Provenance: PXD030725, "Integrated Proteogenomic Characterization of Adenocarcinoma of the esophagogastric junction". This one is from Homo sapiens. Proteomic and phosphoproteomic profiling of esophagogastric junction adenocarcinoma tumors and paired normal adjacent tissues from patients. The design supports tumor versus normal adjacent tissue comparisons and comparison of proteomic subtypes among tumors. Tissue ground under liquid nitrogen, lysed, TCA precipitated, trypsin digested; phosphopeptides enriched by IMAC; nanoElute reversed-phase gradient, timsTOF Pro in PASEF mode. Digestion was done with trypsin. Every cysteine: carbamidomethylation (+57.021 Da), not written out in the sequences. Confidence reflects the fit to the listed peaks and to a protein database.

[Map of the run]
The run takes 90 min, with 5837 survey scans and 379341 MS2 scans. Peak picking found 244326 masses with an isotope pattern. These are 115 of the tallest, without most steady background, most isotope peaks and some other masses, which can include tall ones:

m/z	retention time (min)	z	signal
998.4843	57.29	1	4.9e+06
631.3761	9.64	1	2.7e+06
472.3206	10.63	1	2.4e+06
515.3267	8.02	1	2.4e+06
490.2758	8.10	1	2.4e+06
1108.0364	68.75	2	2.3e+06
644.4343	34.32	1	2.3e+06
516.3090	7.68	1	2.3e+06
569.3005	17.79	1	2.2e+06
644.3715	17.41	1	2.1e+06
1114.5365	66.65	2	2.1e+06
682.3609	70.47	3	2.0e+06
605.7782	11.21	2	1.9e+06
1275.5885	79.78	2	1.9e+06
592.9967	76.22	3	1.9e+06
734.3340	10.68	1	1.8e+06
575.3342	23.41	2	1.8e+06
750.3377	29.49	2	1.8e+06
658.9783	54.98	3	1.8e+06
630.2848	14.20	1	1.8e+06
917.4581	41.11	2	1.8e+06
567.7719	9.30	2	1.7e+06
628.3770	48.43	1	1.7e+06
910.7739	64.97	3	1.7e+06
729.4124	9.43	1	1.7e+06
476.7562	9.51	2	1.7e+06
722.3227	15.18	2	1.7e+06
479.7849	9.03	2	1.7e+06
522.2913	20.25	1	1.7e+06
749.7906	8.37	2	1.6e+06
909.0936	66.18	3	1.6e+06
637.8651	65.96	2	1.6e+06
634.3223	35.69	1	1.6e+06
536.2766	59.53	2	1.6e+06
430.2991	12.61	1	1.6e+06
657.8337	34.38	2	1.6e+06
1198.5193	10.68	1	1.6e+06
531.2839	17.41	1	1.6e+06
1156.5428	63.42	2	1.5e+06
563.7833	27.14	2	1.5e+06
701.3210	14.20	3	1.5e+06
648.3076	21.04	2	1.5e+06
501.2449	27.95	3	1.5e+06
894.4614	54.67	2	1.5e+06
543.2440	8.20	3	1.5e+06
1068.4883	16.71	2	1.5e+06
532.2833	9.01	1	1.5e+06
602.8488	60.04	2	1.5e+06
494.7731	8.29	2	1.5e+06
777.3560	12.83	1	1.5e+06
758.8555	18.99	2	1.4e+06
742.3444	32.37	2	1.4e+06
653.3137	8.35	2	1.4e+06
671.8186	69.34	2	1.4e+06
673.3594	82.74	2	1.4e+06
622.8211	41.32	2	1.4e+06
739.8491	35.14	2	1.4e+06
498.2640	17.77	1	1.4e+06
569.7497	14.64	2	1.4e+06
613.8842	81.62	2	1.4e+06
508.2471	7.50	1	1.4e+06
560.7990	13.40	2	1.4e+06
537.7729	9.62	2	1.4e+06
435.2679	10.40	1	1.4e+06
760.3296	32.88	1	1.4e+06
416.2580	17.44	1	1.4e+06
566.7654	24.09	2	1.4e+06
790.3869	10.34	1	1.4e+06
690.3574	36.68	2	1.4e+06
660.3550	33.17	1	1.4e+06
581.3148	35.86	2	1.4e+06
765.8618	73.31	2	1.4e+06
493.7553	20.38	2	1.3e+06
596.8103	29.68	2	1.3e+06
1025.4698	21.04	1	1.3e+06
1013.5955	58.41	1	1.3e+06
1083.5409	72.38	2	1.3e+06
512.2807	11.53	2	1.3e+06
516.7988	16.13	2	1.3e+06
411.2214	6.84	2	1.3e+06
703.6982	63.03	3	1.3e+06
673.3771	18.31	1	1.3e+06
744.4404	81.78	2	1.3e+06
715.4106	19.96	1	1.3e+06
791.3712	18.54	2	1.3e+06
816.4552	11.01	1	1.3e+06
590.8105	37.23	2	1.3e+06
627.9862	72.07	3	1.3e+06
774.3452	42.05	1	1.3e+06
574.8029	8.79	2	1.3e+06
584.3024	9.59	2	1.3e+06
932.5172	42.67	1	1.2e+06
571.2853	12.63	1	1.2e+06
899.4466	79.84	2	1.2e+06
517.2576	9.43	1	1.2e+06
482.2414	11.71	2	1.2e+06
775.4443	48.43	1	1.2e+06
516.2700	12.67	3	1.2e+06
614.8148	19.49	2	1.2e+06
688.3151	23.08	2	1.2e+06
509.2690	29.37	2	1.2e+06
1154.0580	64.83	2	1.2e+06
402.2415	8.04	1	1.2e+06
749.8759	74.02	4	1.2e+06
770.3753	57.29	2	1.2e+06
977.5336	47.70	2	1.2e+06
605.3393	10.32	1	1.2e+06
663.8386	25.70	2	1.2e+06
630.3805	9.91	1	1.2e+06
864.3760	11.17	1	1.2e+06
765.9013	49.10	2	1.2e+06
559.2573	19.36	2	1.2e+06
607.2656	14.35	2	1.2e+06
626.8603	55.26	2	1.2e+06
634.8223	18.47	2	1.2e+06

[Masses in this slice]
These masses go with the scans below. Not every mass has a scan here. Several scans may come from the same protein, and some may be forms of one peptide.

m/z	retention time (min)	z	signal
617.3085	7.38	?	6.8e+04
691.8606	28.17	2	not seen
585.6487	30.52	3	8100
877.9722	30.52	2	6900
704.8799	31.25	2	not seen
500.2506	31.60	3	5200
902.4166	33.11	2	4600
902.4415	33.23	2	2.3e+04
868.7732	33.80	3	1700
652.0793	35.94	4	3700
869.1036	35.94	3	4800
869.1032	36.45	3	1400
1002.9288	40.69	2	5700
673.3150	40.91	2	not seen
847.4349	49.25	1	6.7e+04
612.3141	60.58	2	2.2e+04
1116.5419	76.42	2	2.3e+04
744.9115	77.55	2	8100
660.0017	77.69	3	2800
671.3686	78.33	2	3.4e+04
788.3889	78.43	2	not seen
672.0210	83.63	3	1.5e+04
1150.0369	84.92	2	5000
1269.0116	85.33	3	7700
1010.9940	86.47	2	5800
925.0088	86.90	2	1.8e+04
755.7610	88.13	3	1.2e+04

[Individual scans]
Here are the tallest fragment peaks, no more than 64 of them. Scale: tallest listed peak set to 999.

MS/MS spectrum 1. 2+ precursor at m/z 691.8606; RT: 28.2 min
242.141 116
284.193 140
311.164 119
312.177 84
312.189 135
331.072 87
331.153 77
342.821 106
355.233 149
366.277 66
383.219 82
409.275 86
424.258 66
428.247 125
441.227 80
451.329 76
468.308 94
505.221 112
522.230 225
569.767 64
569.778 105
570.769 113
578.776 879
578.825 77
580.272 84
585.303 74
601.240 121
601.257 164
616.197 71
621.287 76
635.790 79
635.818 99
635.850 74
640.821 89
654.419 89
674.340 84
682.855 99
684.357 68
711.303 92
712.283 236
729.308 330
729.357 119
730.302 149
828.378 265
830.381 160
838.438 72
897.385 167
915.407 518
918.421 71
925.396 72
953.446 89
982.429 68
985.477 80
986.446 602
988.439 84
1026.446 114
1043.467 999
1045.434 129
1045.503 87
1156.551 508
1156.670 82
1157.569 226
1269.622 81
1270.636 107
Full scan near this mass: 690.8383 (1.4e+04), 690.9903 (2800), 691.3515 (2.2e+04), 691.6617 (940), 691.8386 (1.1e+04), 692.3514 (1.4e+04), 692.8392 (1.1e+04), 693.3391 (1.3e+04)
Labelled peaks: 312.177: y(2), 601.257: y(4), 729.308: y(5), 828.378: y(6), 915.407: y(7), 986.446: y(8), 1043.467: y(9), 1156.551: y(10), 578.776: y(10)^2, 1269.622: y(11), 654.419: b(7), 711.303: y(5)-H2O, 712.283: y(5)-NH3, 1026.446: y(9)-NH3, 569.778: y(10)-H2O^2, 682.855: prec-H2O^2, 355.233: internal-LLGA, 1270.636: y(11) isotope
Potential peptides:
1) LLLGASVQCEHR (prob. 0.99)

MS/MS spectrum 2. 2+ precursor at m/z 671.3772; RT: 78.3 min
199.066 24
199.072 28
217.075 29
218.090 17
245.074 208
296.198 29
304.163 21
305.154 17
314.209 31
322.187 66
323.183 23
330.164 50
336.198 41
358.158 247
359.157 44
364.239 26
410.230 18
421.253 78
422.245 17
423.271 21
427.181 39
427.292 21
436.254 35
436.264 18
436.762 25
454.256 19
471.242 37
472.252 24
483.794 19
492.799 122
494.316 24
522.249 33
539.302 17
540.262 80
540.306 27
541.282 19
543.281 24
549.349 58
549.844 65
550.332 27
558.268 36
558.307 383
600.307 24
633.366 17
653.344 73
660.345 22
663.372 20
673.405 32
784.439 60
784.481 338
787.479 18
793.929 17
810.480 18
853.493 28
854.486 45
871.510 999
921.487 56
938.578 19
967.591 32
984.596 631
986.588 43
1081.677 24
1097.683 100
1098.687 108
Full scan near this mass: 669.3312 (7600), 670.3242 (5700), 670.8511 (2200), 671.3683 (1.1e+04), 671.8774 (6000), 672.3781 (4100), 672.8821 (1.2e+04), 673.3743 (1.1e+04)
Labelled peaks: 322.187: y(2), 421.253: y(3), 558.307: y(4), 336.198: y(5)^2, 784.481: y(6), 871.510: y(7), 436.264: y(7)^2, 984.596: y(8), 492.799: y(8)^2, 1097.683: y(9), 549.349: y(9)^2, 245.074: b(2), 358.158: b(3), 471.242: b(4), 558.268: b(5), 784.439: b(7), 921.487: b(8), 305.154: y(2)-NH3, 541.282: y(4)-NH3, 853.493: y(7)-H2O, 854.486: y(7)-NH3, 967.591: y(8)-NH3, 483.794: y(8)-H2O^2, 540.262: b(5)-H2O, 653.344: b(6)-H2O, 330.164: a(3), 427.292: internal-ILSL, 1098.687: y(9) isotope
Potential peptides:
1) DEILSLIHVFR (prob. 0.99)

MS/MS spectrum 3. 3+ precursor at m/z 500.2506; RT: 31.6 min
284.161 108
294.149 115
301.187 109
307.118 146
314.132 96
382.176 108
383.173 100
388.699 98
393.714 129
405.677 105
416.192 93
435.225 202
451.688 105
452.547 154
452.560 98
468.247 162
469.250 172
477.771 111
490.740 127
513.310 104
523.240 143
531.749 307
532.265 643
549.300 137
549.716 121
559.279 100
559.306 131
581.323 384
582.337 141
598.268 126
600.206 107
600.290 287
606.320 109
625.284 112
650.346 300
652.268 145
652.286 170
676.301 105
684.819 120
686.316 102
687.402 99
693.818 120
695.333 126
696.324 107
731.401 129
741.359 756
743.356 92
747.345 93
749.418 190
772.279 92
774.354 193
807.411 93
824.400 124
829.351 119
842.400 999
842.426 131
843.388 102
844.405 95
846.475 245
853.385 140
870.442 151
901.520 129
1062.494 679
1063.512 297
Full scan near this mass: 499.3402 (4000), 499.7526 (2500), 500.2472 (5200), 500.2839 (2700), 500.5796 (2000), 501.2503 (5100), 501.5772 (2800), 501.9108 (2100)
Labelled peaks: no ion series assigned
Potential peptides: none found

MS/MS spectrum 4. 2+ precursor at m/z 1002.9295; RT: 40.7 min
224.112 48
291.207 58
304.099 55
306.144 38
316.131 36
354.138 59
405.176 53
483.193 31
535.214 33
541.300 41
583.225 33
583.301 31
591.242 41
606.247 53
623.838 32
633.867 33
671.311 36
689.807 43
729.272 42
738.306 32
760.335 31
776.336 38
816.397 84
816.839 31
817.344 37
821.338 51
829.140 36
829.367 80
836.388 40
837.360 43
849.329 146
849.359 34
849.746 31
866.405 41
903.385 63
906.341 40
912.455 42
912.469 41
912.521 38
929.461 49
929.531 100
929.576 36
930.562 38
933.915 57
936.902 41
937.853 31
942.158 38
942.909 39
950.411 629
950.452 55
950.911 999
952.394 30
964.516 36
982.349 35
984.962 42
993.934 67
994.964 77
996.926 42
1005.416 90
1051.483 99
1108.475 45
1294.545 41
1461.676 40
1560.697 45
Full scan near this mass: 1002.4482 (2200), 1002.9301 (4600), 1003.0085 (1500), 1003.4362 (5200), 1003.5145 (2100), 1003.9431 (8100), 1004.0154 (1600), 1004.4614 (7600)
Labelled peaks: no ion series assigned
Potential peptides: no confident match

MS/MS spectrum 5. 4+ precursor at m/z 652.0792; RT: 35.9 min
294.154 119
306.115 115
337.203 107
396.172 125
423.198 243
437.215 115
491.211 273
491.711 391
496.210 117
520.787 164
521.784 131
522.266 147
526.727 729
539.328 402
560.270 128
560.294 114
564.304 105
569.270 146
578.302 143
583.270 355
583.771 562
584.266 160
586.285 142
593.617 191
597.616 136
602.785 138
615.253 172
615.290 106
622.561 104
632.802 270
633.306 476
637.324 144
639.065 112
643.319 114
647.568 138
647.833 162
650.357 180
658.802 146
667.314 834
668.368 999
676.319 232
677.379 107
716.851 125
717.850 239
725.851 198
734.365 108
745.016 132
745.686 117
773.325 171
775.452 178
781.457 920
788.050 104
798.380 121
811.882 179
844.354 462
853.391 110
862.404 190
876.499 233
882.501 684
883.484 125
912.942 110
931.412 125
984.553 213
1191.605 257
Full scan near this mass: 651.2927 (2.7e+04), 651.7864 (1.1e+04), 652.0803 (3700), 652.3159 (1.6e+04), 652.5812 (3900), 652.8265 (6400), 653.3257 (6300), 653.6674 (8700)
Labelled peaks: 539.328: y(5), 668.368: y(6), 781.457: y(7), 882.501: y(8), 520.787: y(10)^2, 578.302: y(11)^2, 615.253: b(5), 773.325: b(7), 844.354: b(8), 491.211: b(9)^2, 526.727: b(10)^2, 583.270: b(11)^2, 632.802: b(12)^2, 676.319: b(13)^2, 725.851: b(14)^2, 811.882: b(16)^2, 862.404: b(17)^2, 650.357: y(6)-H2O, 667.314: b(13)-H2O^2, 716.851: b(14)-H2O^2, 853.391: b(17)-H2O^2, 647.568: prec-H2O^4, 294.154: internal-GHV, 423.198: internal-EGHV, 437.215: internal-IEGH
Potential peptides:
1) FNSHESAAHAIVSVN(deam)GTTIEGHVVK (prob. 0.98)

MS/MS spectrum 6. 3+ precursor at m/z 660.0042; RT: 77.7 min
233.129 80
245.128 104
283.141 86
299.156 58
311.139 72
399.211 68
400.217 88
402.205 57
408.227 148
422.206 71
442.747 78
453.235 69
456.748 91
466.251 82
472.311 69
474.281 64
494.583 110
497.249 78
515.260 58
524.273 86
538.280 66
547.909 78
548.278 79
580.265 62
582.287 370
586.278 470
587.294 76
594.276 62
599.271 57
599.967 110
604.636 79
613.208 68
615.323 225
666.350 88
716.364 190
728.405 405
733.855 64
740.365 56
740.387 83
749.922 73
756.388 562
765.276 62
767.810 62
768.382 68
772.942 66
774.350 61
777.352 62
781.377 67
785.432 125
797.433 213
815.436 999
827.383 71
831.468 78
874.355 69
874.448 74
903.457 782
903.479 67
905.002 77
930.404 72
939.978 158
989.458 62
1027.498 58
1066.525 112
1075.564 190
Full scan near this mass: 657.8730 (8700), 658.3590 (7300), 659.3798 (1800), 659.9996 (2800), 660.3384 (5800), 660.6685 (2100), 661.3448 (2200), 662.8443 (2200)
Labelled peaks: 586.278: y(4), 756.388: y(6), 903.457: y(7), 1066.525: y(8), 582.287: y(9)^2, 939.978: y(15)^2, 615.323: b(5), 728.405: b(6), 815.436: b(7), 408.227: b(7)^2, 456.748: b(8)^2, 1075.564: b(9), 538.280: b(9)^2, 299.156: b(5)-H2O^2, 797.433: b(7)-H2O, 283.141: internal-YF-CO, 311.139: internal-YF
Potential peptides:
1) VFRPDISPYFGLFYEK (prob. 0.99)

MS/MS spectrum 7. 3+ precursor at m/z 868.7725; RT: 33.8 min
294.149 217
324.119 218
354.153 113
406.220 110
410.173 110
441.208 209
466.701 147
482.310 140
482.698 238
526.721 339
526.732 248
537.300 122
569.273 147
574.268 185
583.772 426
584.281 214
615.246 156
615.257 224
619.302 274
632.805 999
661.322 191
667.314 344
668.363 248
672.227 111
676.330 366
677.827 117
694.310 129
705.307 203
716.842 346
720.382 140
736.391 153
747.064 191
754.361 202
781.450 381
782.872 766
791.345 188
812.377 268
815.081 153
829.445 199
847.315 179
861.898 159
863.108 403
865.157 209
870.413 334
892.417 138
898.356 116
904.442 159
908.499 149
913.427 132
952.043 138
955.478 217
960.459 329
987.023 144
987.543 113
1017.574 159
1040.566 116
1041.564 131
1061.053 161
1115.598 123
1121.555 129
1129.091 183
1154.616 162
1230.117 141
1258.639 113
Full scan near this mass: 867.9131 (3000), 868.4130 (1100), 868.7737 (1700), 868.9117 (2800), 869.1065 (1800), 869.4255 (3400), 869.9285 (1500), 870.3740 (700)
Against scan 5, the neutral mass is about 0.99 Da lighter. Recurring here: that scan's b(5), b(10)^2, b(12)^2, b(13)^2, y(6) and y(7). Shifted by that mass, divided by the ion's charge: that scan's b(17)^2 to 861.898.
Labelled peaks: 482.310: y(4), 668.363: y(6), 781.450: y(7), 1040.566: y(10), 1154.616: y(11), 720.382: y(14)^2, 615.257: b(5), 526.732: b(10)^2, 632.805: b(12)^2, 676.330: b(13)^2, 782.872: b(15)^2, 861.898: b(17)^2, 987.023: y(20)-NH3^2, 482.698: b(9)-NH3^2, 574.268: b(11)-H2O^2, 667.314: b(13)-H2O^2, 716.842: b(14)-H2O^2, 960.459: b(19)-NH3^2, 1121.555: b(22)-H2O^2, 863.108: prec-NH3^3, 1041.564: y(10) isotope
Potential peptides:
1) FNSHESAAHAIVSVNGTTIEGHVVK (prob. 0.90)

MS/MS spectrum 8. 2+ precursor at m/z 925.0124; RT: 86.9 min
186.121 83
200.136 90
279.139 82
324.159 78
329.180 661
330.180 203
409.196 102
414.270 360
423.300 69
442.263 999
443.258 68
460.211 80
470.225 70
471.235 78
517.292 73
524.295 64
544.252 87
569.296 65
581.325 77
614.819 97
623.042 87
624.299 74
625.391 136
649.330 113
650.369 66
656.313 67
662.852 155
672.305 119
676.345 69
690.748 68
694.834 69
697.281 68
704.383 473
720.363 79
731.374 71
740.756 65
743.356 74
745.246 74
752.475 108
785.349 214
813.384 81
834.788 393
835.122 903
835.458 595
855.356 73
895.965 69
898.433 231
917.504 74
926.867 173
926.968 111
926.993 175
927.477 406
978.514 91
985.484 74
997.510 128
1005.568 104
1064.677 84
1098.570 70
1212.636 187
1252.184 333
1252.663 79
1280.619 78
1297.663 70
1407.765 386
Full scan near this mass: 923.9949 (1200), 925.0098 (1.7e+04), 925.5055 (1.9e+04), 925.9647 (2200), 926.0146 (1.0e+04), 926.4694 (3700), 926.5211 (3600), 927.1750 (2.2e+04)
Labelled peaks: 656.313: y(5), 785.349: y(6), 898.433: y(7), 997.510: y(8), 1098.570: y(9), 1407.765: y(12), 704.383: y(12)^2, 329.180: b(3), 442.263: b(4), 1064.677: b(10), 414.270: a(4)
Potential peptides:
1) TLNIPVLTVIEWSQVH (prob. 0.90)

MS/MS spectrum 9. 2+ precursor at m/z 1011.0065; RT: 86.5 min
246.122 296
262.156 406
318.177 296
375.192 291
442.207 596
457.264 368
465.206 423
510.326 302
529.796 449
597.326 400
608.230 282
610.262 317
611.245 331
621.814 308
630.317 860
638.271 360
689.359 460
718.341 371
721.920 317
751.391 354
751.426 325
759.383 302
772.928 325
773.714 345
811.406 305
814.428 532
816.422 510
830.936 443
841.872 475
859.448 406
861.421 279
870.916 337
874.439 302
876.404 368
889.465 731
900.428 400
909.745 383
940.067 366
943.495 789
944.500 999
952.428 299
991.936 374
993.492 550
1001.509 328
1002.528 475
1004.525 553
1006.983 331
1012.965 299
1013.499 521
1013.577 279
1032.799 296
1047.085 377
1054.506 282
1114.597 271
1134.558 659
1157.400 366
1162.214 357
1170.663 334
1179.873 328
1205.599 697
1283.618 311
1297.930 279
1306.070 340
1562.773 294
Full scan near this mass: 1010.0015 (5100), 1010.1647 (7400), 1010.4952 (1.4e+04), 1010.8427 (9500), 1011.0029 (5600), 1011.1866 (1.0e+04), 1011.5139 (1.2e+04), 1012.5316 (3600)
Labelled peaks: 375.192: y(3), 1134.558: y(10), 1205.599: y(11), 830.936: y(16)^2, 874.439: y(17)^2, 630.317: b(6), 816.422: b(8), 1001.509: y(9)-H2O, 442.207: b(4)-H2O, 246.122: a(2)
Potential peptides:
1) SWSVGLSVADMVDSIVNNK (prob. 0.90)

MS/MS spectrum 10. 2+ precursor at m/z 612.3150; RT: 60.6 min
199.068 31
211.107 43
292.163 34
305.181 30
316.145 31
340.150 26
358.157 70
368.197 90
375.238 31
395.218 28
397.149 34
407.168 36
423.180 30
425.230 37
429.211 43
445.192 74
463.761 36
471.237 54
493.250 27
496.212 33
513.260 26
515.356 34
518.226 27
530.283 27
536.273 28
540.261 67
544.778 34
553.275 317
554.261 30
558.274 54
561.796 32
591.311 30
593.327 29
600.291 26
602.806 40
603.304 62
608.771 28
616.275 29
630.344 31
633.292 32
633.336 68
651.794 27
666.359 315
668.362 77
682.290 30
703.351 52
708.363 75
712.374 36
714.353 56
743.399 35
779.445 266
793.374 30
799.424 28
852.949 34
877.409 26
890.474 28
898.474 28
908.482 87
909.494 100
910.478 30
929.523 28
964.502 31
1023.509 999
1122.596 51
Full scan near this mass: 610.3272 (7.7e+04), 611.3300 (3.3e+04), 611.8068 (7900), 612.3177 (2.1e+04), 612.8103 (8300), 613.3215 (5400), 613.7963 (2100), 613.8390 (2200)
Labelled peaks: 553.275: y(4), 666.359: y(5), 779.445: y(6), 908.482: y(7), 1023.509: y(8), 1122.596: y(9), 561.796: y(9)^2, 316.145: b(3), 445.192: b(4), 558.274: b(5), 292.163: y(2)-H2O, 890.474: y(7)-H2O, 540.261: b(5)-H2O, 530.283: a(5), 603.304: prec-H2O^2, 340.150: internal-DEL-H2O, 358.157: internal-DEL, 407.168: internal-WGY
Potential peptides:
1) TVDELLWGYK (prob. 0.99)

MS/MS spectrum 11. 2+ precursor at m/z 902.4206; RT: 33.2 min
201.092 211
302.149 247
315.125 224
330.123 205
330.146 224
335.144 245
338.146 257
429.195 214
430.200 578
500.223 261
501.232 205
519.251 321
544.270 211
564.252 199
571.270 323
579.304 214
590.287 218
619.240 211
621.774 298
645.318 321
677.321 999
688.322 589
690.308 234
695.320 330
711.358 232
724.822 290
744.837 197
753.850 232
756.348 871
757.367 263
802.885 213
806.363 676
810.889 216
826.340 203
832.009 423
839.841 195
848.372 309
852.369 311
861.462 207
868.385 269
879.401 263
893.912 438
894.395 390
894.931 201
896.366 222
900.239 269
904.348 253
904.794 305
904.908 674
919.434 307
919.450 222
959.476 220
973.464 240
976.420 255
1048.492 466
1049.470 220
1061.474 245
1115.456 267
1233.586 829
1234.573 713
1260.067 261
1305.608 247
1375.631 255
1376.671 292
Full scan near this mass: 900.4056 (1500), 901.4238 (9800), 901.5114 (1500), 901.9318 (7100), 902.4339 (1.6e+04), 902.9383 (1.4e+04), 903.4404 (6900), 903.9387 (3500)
Labelled peaks: 519.251: y(4), 590.287: y(5), 677.321: y(6), 806.363: y(7), 919.450: y(8), 1048.492: y(9), 1233.586: y(11), 1375.631: y(13), 688.322: y(13)^2, 429.195: b(4), 571.270: b(6), 756.348: b(8), 501.232: y(4)-H2O, 868.385: b(9)-NH3, 893.912: prec-NH3^2
Potential peptides:
1) EAVEAAGQELESASQER (prob. 0.98)

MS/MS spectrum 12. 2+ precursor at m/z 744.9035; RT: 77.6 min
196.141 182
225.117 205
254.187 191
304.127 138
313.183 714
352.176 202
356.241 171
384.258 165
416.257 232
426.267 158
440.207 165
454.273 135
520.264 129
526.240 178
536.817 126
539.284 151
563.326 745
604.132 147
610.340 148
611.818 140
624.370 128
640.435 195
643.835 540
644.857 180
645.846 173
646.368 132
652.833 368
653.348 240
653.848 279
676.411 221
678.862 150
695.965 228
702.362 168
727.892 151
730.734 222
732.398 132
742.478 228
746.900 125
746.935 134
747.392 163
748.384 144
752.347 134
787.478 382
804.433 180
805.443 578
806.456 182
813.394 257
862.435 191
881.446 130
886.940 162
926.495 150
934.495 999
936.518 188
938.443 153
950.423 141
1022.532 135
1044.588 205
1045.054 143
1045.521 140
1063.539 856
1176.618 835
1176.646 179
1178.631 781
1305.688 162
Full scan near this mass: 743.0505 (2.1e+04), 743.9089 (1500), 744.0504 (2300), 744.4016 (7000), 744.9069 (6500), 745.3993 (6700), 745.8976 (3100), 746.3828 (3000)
Labelled peaks: 416.257: y(3), 563.326: y(4), 676.411: y(5), 805.443: y(6), 934.495: y(7), 1063.539: y(8), 1176.618: y(9), 652.833: y(10)^2, 313.183: b(3), 426.267: b(4), 813.394: b(7), 926.495: b(8), 1045.521: y(8)-H2O, 643.835: y(10)-H2O^2
Potential peptides:
1) ALQLEEELFQLR (prob. 0.99)

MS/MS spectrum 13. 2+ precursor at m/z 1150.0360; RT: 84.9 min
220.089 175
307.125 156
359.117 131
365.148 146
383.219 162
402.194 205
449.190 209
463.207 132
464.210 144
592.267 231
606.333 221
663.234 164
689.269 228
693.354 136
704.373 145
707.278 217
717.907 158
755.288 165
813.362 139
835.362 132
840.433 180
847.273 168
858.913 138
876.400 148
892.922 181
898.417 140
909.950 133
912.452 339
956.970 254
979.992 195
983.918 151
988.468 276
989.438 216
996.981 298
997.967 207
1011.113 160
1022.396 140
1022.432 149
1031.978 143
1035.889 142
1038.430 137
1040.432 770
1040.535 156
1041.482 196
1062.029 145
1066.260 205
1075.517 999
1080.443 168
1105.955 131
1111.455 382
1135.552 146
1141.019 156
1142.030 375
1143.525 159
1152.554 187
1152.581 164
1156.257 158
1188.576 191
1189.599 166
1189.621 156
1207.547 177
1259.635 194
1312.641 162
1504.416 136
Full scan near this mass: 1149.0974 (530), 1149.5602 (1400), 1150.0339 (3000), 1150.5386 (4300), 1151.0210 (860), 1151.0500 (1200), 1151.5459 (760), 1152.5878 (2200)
Labelled peaks: 220.089: y(2), 307.125: y(3), 912.452: y(8), 1075.517: y(9), 1259.635: y(11), 592.267: b(5), 707.278: b(6), 1040.432: b(8), 1111.455: b(9), 876.400: b(14)^2, 996.981: b(16)^2, 402.194: y(4)-H2O, 689.269: b(6)-H2O, 1022.432: b(8)-H2O, 988.468: b(16)-NH3^2, 1031.978: b(17)-NH3^2, 1141.019: prec-H2O^2
Potential peptides:
1) FDTVEDFWALYNHIQLSSN (prob. 0.99)

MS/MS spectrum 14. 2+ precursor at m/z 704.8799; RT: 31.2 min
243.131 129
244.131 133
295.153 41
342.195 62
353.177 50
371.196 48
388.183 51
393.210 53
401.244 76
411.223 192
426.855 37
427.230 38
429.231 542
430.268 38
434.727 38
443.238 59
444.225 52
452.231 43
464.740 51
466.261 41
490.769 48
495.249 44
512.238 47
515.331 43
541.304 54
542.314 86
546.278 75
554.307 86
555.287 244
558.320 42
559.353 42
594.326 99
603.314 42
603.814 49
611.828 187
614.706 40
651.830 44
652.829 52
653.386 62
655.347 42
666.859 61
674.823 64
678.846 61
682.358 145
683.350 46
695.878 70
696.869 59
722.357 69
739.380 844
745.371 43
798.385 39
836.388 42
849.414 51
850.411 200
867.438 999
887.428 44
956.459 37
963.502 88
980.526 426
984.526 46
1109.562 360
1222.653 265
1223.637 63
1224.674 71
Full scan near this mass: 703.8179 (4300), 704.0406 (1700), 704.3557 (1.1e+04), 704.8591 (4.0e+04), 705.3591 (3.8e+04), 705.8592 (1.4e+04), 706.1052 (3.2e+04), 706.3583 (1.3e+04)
Labelled peaks: 554.307: y(4), 682.358: y(5), 739.380: y(6), 867.438: y(7), 980.526: y(8), 490.769: y(8)^2, 1109.562: y(9), 555.287: y(9)^2, 1222.653: y(10), 611.828: y(10)^2, 429.231: b(4), 542.314: b(5), 295.153: y(2)-NH3, 722.357: y(6)-NH3, 849.414: y(7)-H2O, 850.411: y(7)-NH3, 963.502: y(8)-NH3, 546.278: y(9)-H2O^2, 603.314: y(10)-NH3^2, 411.223: b(4)-H2O, 695.878: prec-H2O^2, 243.131: internal-LE, 427.230: internal-IQGQ, 603.814: y(10)-NH3^2 isotope
Potential peptides:
1) SVLEIQGQELHR (prob. 0.99)

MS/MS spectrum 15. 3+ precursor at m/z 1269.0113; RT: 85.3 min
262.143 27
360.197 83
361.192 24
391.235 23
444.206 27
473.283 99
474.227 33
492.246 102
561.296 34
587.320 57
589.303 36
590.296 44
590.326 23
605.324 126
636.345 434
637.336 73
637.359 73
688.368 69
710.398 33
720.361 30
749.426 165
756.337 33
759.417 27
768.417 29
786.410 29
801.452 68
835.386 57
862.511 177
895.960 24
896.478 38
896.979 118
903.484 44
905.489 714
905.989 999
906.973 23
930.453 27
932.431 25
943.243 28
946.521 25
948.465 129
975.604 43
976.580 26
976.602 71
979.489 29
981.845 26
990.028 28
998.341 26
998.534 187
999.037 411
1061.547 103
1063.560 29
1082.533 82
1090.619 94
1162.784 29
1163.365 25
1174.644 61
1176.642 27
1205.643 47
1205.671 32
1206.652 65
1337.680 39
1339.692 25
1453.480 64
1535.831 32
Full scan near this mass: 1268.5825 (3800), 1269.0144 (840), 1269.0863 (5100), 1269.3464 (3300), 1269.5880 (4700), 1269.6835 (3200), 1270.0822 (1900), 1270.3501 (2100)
Labelled peaks: 360.197: y(3), 473.283: y(4), 1535.831: y(14), 768.417: y(14)^2, 786.410: b(14)^2, 759.417: y(14)-H2O^2
Potential peptides:
1) LIEVERSNAM(ox)LVAEKAALQGQLQHLEGQLGSLQGR picked at isotope +2 (prob. 0.40)
2) VLM(ox)LQNNQLRHVPTEALQNLRSLQSLHLHNNR picked at isotope +2 (prob. 0.05)
Different peptides fit this precursor.

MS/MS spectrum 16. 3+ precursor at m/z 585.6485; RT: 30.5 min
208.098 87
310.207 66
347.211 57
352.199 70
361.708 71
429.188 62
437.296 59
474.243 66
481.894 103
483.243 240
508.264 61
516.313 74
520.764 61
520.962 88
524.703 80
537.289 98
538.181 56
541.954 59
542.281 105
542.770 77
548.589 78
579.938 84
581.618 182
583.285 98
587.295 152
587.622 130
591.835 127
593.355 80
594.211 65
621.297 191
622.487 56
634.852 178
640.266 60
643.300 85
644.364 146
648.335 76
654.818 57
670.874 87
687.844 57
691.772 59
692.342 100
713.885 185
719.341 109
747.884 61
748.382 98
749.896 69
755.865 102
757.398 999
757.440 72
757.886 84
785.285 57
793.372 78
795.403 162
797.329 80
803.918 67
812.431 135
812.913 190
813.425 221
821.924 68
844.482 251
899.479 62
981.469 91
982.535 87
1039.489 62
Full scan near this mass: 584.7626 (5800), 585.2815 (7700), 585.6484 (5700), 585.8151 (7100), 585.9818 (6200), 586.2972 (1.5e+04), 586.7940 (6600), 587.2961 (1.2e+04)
Labelled peaks: 516.313: y(4), 644.364: y(5), 844.482: y(7), 634.852: y(11)^2, 713.885: y(13)^2, 757.398: y(14)^2, 748.382: b(14)^2, 812.431: y(15)-H2O^2, 812.913: y(15)-NH3^2, 643.300: b(7)-H2O, 981.469: b(10)-NH3
Potential peptides:
1) LQSSASSIHSLQQQLK (prob. 0.90)

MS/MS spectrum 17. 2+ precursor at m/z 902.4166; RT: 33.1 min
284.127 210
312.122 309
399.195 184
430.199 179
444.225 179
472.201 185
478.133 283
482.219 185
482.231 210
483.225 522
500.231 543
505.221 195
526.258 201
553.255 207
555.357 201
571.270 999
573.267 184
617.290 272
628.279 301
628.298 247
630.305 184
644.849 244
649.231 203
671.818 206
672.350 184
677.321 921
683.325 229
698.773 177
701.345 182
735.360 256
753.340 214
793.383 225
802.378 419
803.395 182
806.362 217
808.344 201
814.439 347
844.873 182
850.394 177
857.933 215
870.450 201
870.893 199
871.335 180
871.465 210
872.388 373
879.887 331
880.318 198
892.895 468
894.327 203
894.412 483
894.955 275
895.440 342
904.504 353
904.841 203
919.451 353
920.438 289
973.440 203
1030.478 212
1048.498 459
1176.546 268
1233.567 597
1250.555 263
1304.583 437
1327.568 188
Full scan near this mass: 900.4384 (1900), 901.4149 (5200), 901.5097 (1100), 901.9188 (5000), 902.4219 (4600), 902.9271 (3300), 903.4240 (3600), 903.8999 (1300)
Same precursor as scan 11 and at about the same time. Recurring here: that scan's b(6), y(6), y(7), y(8), y(9) and y(11).
Labelled peaks: 677.321: y(6), 806.362: y(7), 919.451: y(8), 1048.498: y(9), 1176.546: y(10), 1233.567: y(11), 617.290: y(11)^2, 1304.583: y(12), 802.378: y(15)^2, 500.231: b(5), 571.270: b(6), 628.298: b(7), 573.267: y(5)-NH3, 1030.478: y(9)-H2O, 793.383: y(15)-H2O^2, 482.219: b(5)-H2O, 553.255: b(6)-H2O
Potential peptides:
1) EAVEAAGQELESASQER (prob. 0.99)

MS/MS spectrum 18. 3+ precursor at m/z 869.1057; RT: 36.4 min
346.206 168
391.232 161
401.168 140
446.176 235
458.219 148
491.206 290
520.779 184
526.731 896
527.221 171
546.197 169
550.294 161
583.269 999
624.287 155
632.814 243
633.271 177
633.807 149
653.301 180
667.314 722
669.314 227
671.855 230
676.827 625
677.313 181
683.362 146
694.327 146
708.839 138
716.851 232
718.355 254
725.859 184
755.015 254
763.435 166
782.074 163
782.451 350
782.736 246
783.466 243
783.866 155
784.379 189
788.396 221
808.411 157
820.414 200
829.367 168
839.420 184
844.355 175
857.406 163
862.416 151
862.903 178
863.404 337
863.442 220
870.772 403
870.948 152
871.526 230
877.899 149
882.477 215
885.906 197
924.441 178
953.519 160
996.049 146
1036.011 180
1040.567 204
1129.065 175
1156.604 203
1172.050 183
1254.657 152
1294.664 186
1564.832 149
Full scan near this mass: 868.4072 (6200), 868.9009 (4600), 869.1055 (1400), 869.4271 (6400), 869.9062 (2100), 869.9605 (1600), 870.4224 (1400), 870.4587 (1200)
The same neutral mass as scan 5, in a different charge state. The peaks in common include that scan's b(8), b(9)^2, b(10)^2, b(11)^2, b(12)^2, b(14)^2 and b(17)^2.
Labelled peaks: 391.232: y(7)^2, 1040.567: y(10), 1254.657: y(12), 996.049: y(20)^2, 1129.065: y(22)^2, 844.355: b(8), 491.206: b(9)^2, 526.731: b(10)^2, 583.269: b(11)^2, 632.814: b(12)^2, 725.859: b(14)^2, 862.416: b(17)^2, 763.435: y(7)-H2O, 624.287: b(12)-NH3^2, 667.314: b(13)-H2O^2, 716.851: b(14)-H2O^2, 1172.050: b(23)-NH3^2, 863.442: prec-NH3^3
Potential peptides:
1) FNSHESAAHAIVSVN(deam)GTTIEGHVVK (prob. 0.60)
2) FNSHESAAHAIVSVNGTTIEGHVVK picked at isotope +1 (prob. 0.05)
Either deamidation, or the instrument picked a heavier isotope.

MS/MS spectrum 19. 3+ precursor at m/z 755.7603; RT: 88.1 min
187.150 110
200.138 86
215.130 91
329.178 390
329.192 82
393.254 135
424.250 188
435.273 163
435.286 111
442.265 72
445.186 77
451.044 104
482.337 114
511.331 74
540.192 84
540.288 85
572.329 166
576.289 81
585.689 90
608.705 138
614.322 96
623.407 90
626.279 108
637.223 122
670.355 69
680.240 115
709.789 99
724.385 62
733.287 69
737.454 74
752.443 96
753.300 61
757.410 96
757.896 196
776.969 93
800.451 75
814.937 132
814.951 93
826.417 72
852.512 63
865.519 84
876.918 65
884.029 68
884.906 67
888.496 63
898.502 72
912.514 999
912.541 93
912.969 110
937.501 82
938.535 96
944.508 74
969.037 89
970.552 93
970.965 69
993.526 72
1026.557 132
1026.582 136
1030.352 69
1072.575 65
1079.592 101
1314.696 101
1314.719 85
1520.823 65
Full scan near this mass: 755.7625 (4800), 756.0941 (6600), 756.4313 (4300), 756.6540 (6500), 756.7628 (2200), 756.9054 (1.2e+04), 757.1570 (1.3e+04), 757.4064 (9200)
Compared with scan 8, this peptide measures about 416.25 Da heavier. Shared peaks include scan 8's b(3) and b(4). Moved by the same mass, divided by the ion's charge: that scan's y(5) to 1072.575 (y(8) here), y(7) to 1314.696 (y(10) here), y(12)^2 to 912.514 (y(15)^2 here).
Labelled peaks: 435.273: y(3), 572.329: y(4), 1072.575: y(8), 1314.696: y(10), 757.896: y(12)^2, 912.514: y(15)^2, 969.037: y(16)^2, 329.178: b(3), 442.265: b(4), 852.512: b(8), 424.250: b(4)-H2O, 623.407: internal-PVLTVI
Potential peptides:
1) TLNIPVLTVIEWSQVHFLR (prob. 0.90)

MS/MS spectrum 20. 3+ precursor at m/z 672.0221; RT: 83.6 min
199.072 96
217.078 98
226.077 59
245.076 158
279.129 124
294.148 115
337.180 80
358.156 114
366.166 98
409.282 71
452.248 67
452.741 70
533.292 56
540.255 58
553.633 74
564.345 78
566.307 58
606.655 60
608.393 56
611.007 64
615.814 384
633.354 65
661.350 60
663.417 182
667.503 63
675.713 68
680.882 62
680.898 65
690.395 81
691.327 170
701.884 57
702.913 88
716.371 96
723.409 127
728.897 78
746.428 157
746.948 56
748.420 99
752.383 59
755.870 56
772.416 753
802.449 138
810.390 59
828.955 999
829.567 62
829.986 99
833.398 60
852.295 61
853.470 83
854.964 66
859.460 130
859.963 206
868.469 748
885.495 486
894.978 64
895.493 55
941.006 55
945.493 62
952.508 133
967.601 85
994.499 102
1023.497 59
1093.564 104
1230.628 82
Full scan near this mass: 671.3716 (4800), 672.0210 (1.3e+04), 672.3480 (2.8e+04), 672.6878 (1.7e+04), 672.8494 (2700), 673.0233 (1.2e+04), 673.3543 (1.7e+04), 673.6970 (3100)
Compared with scan 2, the neutral mass is about 672.30 Da heavier. Shared peaks include scan 2's b(2) and b(3). Moved by the same mass, divided by the ion's charge: scan 2's y(2) to 994.499 (y(8) here), y(3) to 1093.564 (y(9) here), y(4) to 1230.628 (y(10) here), y(7)^2 to 772.416 (y(13)^2 here), y(8)^2 to 828.955 (y(14)^2 here).
Labelled peaks: 279.129: y(2), 366.166: y(3), 691.327: y(6), 994.499: y(8), 1093.564: y(9), 1230.628: y(10), 615.814: y(10)^2, 728.897: y(12)^2, 772.416: y(13)^2, 828.955: y(14)^2, 885.495: y(15)^2, 245.076: b(2), 358.156: b(3), 868.469: b(15)^2, 941.006: y(16)-H2O^2, 452.248: b(8)-H2O^2, 859.460: b(15)-H2O^2, 859.963: b(15)-NH3^2, 217.078: a(2)
Potential peptides:
1) DEILSLIHVFRPDISPY (prob. 0.99)

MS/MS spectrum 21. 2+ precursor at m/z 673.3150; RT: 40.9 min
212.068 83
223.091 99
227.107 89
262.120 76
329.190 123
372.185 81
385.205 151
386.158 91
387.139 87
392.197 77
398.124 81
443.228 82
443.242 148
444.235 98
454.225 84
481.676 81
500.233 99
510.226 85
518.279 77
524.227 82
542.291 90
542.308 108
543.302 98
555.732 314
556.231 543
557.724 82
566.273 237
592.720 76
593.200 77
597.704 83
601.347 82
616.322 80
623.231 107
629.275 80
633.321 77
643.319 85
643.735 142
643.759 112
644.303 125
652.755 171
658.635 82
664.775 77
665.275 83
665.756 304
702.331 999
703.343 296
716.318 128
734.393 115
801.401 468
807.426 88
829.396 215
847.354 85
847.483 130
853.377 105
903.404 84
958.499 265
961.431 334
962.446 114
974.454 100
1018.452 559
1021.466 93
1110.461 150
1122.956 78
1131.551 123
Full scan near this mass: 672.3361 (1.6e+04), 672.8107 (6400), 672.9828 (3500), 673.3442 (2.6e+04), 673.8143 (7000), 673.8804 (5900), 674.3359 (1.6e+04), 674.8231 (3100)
Labelled peaks: 329.190: y(3), 443.242: y(4), 542.308: y(5), 702.331: y(6), 801.401: y(7), 961.431: y(8), 1018.452: y(9), 1131.551: y(10), 566.273: y(10)^2, 385.205: b(4), 644.303: b(6), 903.404: b(8)
Potential peptides:
1) DVLGCVCVNPGR (prob. 0.99)

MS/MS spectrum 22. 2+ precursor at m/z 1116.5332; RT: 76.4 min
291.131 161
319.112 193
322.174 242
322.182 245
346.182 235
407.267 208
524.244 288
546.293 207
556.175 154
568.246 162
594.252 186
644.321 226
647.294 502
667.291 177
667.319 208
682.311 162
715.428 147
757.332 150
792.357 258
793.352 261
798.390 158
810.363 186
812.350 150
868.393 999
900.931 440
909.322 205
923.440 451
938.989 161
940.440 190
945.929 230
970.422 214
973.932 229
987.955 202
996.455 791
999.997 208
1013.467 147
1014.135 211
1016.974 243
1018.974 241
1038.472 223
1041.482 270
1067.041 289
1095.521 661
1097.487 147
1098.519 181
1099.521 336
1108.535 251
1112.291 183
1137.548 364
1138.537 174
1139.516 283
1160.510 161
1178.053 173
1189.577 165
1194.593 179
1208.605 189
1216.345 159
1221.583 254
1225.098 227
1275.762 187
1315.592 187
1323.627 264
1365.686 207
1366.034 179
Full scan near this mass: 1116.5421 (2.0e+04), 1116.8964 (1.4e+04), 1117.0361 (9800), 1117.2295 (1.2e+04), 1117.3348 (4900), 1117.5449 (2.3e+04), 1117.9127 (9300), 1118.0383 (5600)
Labelled peaks: 322.182: y(2), 568.246: y(4), 667.319: y(5), 868.393: y(7), 996.455: y(8), 1095.521: y(9), 1194.593: y(10), 900.931: y(15)^2, 987.955: y(17)^2, 647.294: b(7), 810.363: b(8), 923.440: b(9), 1038.472: b(10), 1137.548: b(11), 792.357: b(8)-H2O
Potential peptides:
1) SLGSSQSYLDVVQSNVDMFR (prob. 0.99)

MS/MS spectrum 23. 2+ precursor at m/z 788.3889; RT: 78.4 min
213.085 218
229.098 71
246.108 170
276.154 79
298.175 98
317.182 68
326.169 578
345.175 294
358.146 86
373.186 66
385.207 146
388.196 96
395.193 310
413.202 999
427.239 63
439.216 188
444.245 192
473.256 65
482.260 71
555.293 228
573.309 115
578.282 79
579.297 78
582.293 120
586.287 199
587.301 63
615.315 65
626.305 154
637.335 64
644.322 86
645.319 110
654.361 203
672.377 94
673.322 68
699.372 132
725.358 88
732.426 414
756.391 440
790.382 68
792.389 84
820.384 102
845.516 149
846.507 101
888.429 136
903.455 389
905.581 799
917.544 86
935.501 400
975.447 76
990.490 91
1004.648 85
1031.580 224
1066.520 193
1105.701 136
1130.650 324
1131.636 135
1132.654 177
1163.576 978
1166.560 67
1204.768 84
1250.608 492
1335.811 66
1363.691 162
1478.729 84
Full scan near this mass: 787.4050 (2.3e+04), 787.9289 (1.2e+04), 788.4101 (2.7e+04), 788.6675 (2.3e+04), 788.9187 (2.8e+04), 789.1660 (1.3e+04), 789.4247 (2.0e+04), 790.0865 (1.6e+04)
Relative to scan 6, this peptide measures about 402.23 Da lighter. Shared peaks include scan 6's y(4), y(6), y(7), y(8) and y(9)^2. Moved by the same mass: that scan's b(6) to 326.169 (b(3) here), b(7) to 413.202 (b(4) here), b(9) to 673.322 (b(6) here).
Labelled peaks: 276.154: y(2), 439.216: y(3), 586.287: y(4), 699.372: y(5), 756.391: y(6), 903.455: y(7), 1066.520: y(8), 1163.576: y(9), 582.293: y(9)^2, 1250.608: y(10), 1363.691: y(11), 1478.729: y(12), 213.085: b(2), 326.169: b(3), 413.202: b(4), 673.322: b(6), 820.384: b(7), 990.490: b(9), 395.193: b(4)-H2O, 298.175: a(3), 385.207: a(4), 645.319: a(6), 792.389: a(7)
Potential peptides:
1) PDISPYFGLFYEK (prob. 0.99)

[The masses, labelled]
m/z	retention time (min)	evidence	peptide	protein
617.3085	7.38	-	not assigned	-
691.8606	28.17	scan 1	LLLGASVQCEHR	CCDC88B
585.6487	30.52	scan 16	LQSSASSIHSLQQQLK	UEVLD
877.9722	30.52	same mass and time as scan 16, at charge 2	LQSSASSIHSLQQQLK	UEVLD
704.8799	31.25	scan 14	SVLEIQGQELHR	CCDC88B
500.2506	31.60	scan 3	not assigned	-
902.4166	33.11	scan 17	EAVEAAGQELESASQER	CCDC88B
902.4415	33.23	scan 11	EAVEAAGQELESASQER	CCDC88B
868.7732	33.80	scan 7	FNSHESAAHAIVSVNGTTIEGHVVK	TIA1
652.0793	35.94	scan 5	FNSHESAAHAIVSVN(deam)GTTIEGHVVK	TIA1
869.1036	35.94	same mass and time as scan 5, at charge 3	FNSHESAAHAIVSVN(deam)GTTIEGHVVK	TIA1
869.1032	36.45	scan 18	FNSHESAAHAIVSVN(deam)GTTIEGHVVK (uncertain)	TIA1, if the peptide is right
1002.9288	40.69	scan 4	not assigned	-
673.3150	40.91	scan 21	DVLGCVCVNPGR	POLA2
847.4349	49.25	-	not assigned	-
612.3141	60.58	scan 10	TVDELLWGYK	SCARB2
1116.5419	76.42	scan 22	SLGSSQSYLDVVQSNVDMFR	UEVLD
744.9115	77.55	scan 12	ALQLEEELFQLR	CCDC88B
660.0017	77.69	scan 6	VFRPDISPYFGLFYEK	SCARB2
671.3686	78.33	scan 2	DEILSLIHVFR	SCARB2
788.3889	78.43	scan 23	PDISPYFGLFYEK	SCARB2
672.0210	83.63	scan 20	DEILSLIHVFRPDISPY	SCARB2
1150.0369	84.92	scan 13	FDTVEDFWALYNHIQLSSN	EIF4E
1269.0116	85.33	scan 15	LIEVERSNAM(ox)LVAEKAALQGQLQHLEGQLGSLQGR picked at isotope +2 (only a guess)	CCDC88B, if the peptide is right
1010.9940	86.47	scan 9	SWSVGLSVADMVDSIVNNK	UEVLD
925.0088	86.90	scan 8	TLNIPVLTVIEWSQVH	SCARB2
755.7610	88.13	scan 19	TLNIPVLTVIEWSQVHFLR	SCARB2

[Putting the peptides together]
- Scans 1, 11, 12, 14 and 17: 4 peptides of Coiled-coil domain-containing protein 88B (CCDC88B, A6NC98). These scans cover residues 142-153, 795-811, 945-956 and 1037-1048 of its 1476 residues. Scan 15 may belong here too.
- Scans 2, 6, 8, 10, 19, 20 and 23: 7 peptides of Lysosome membrane protein 2 (SCARB2, Q14108). These scans cover residues 135-153 and 172-205 of its 478 residues.
- Scans 9, 16 and 22: 3 peptides of Ubiquitin-conjugating enzyme E2 variant 3 (UEVLD, Q8IX04). These scans cover residues 255-274, 387-405 and 455-470 of its 471 residues.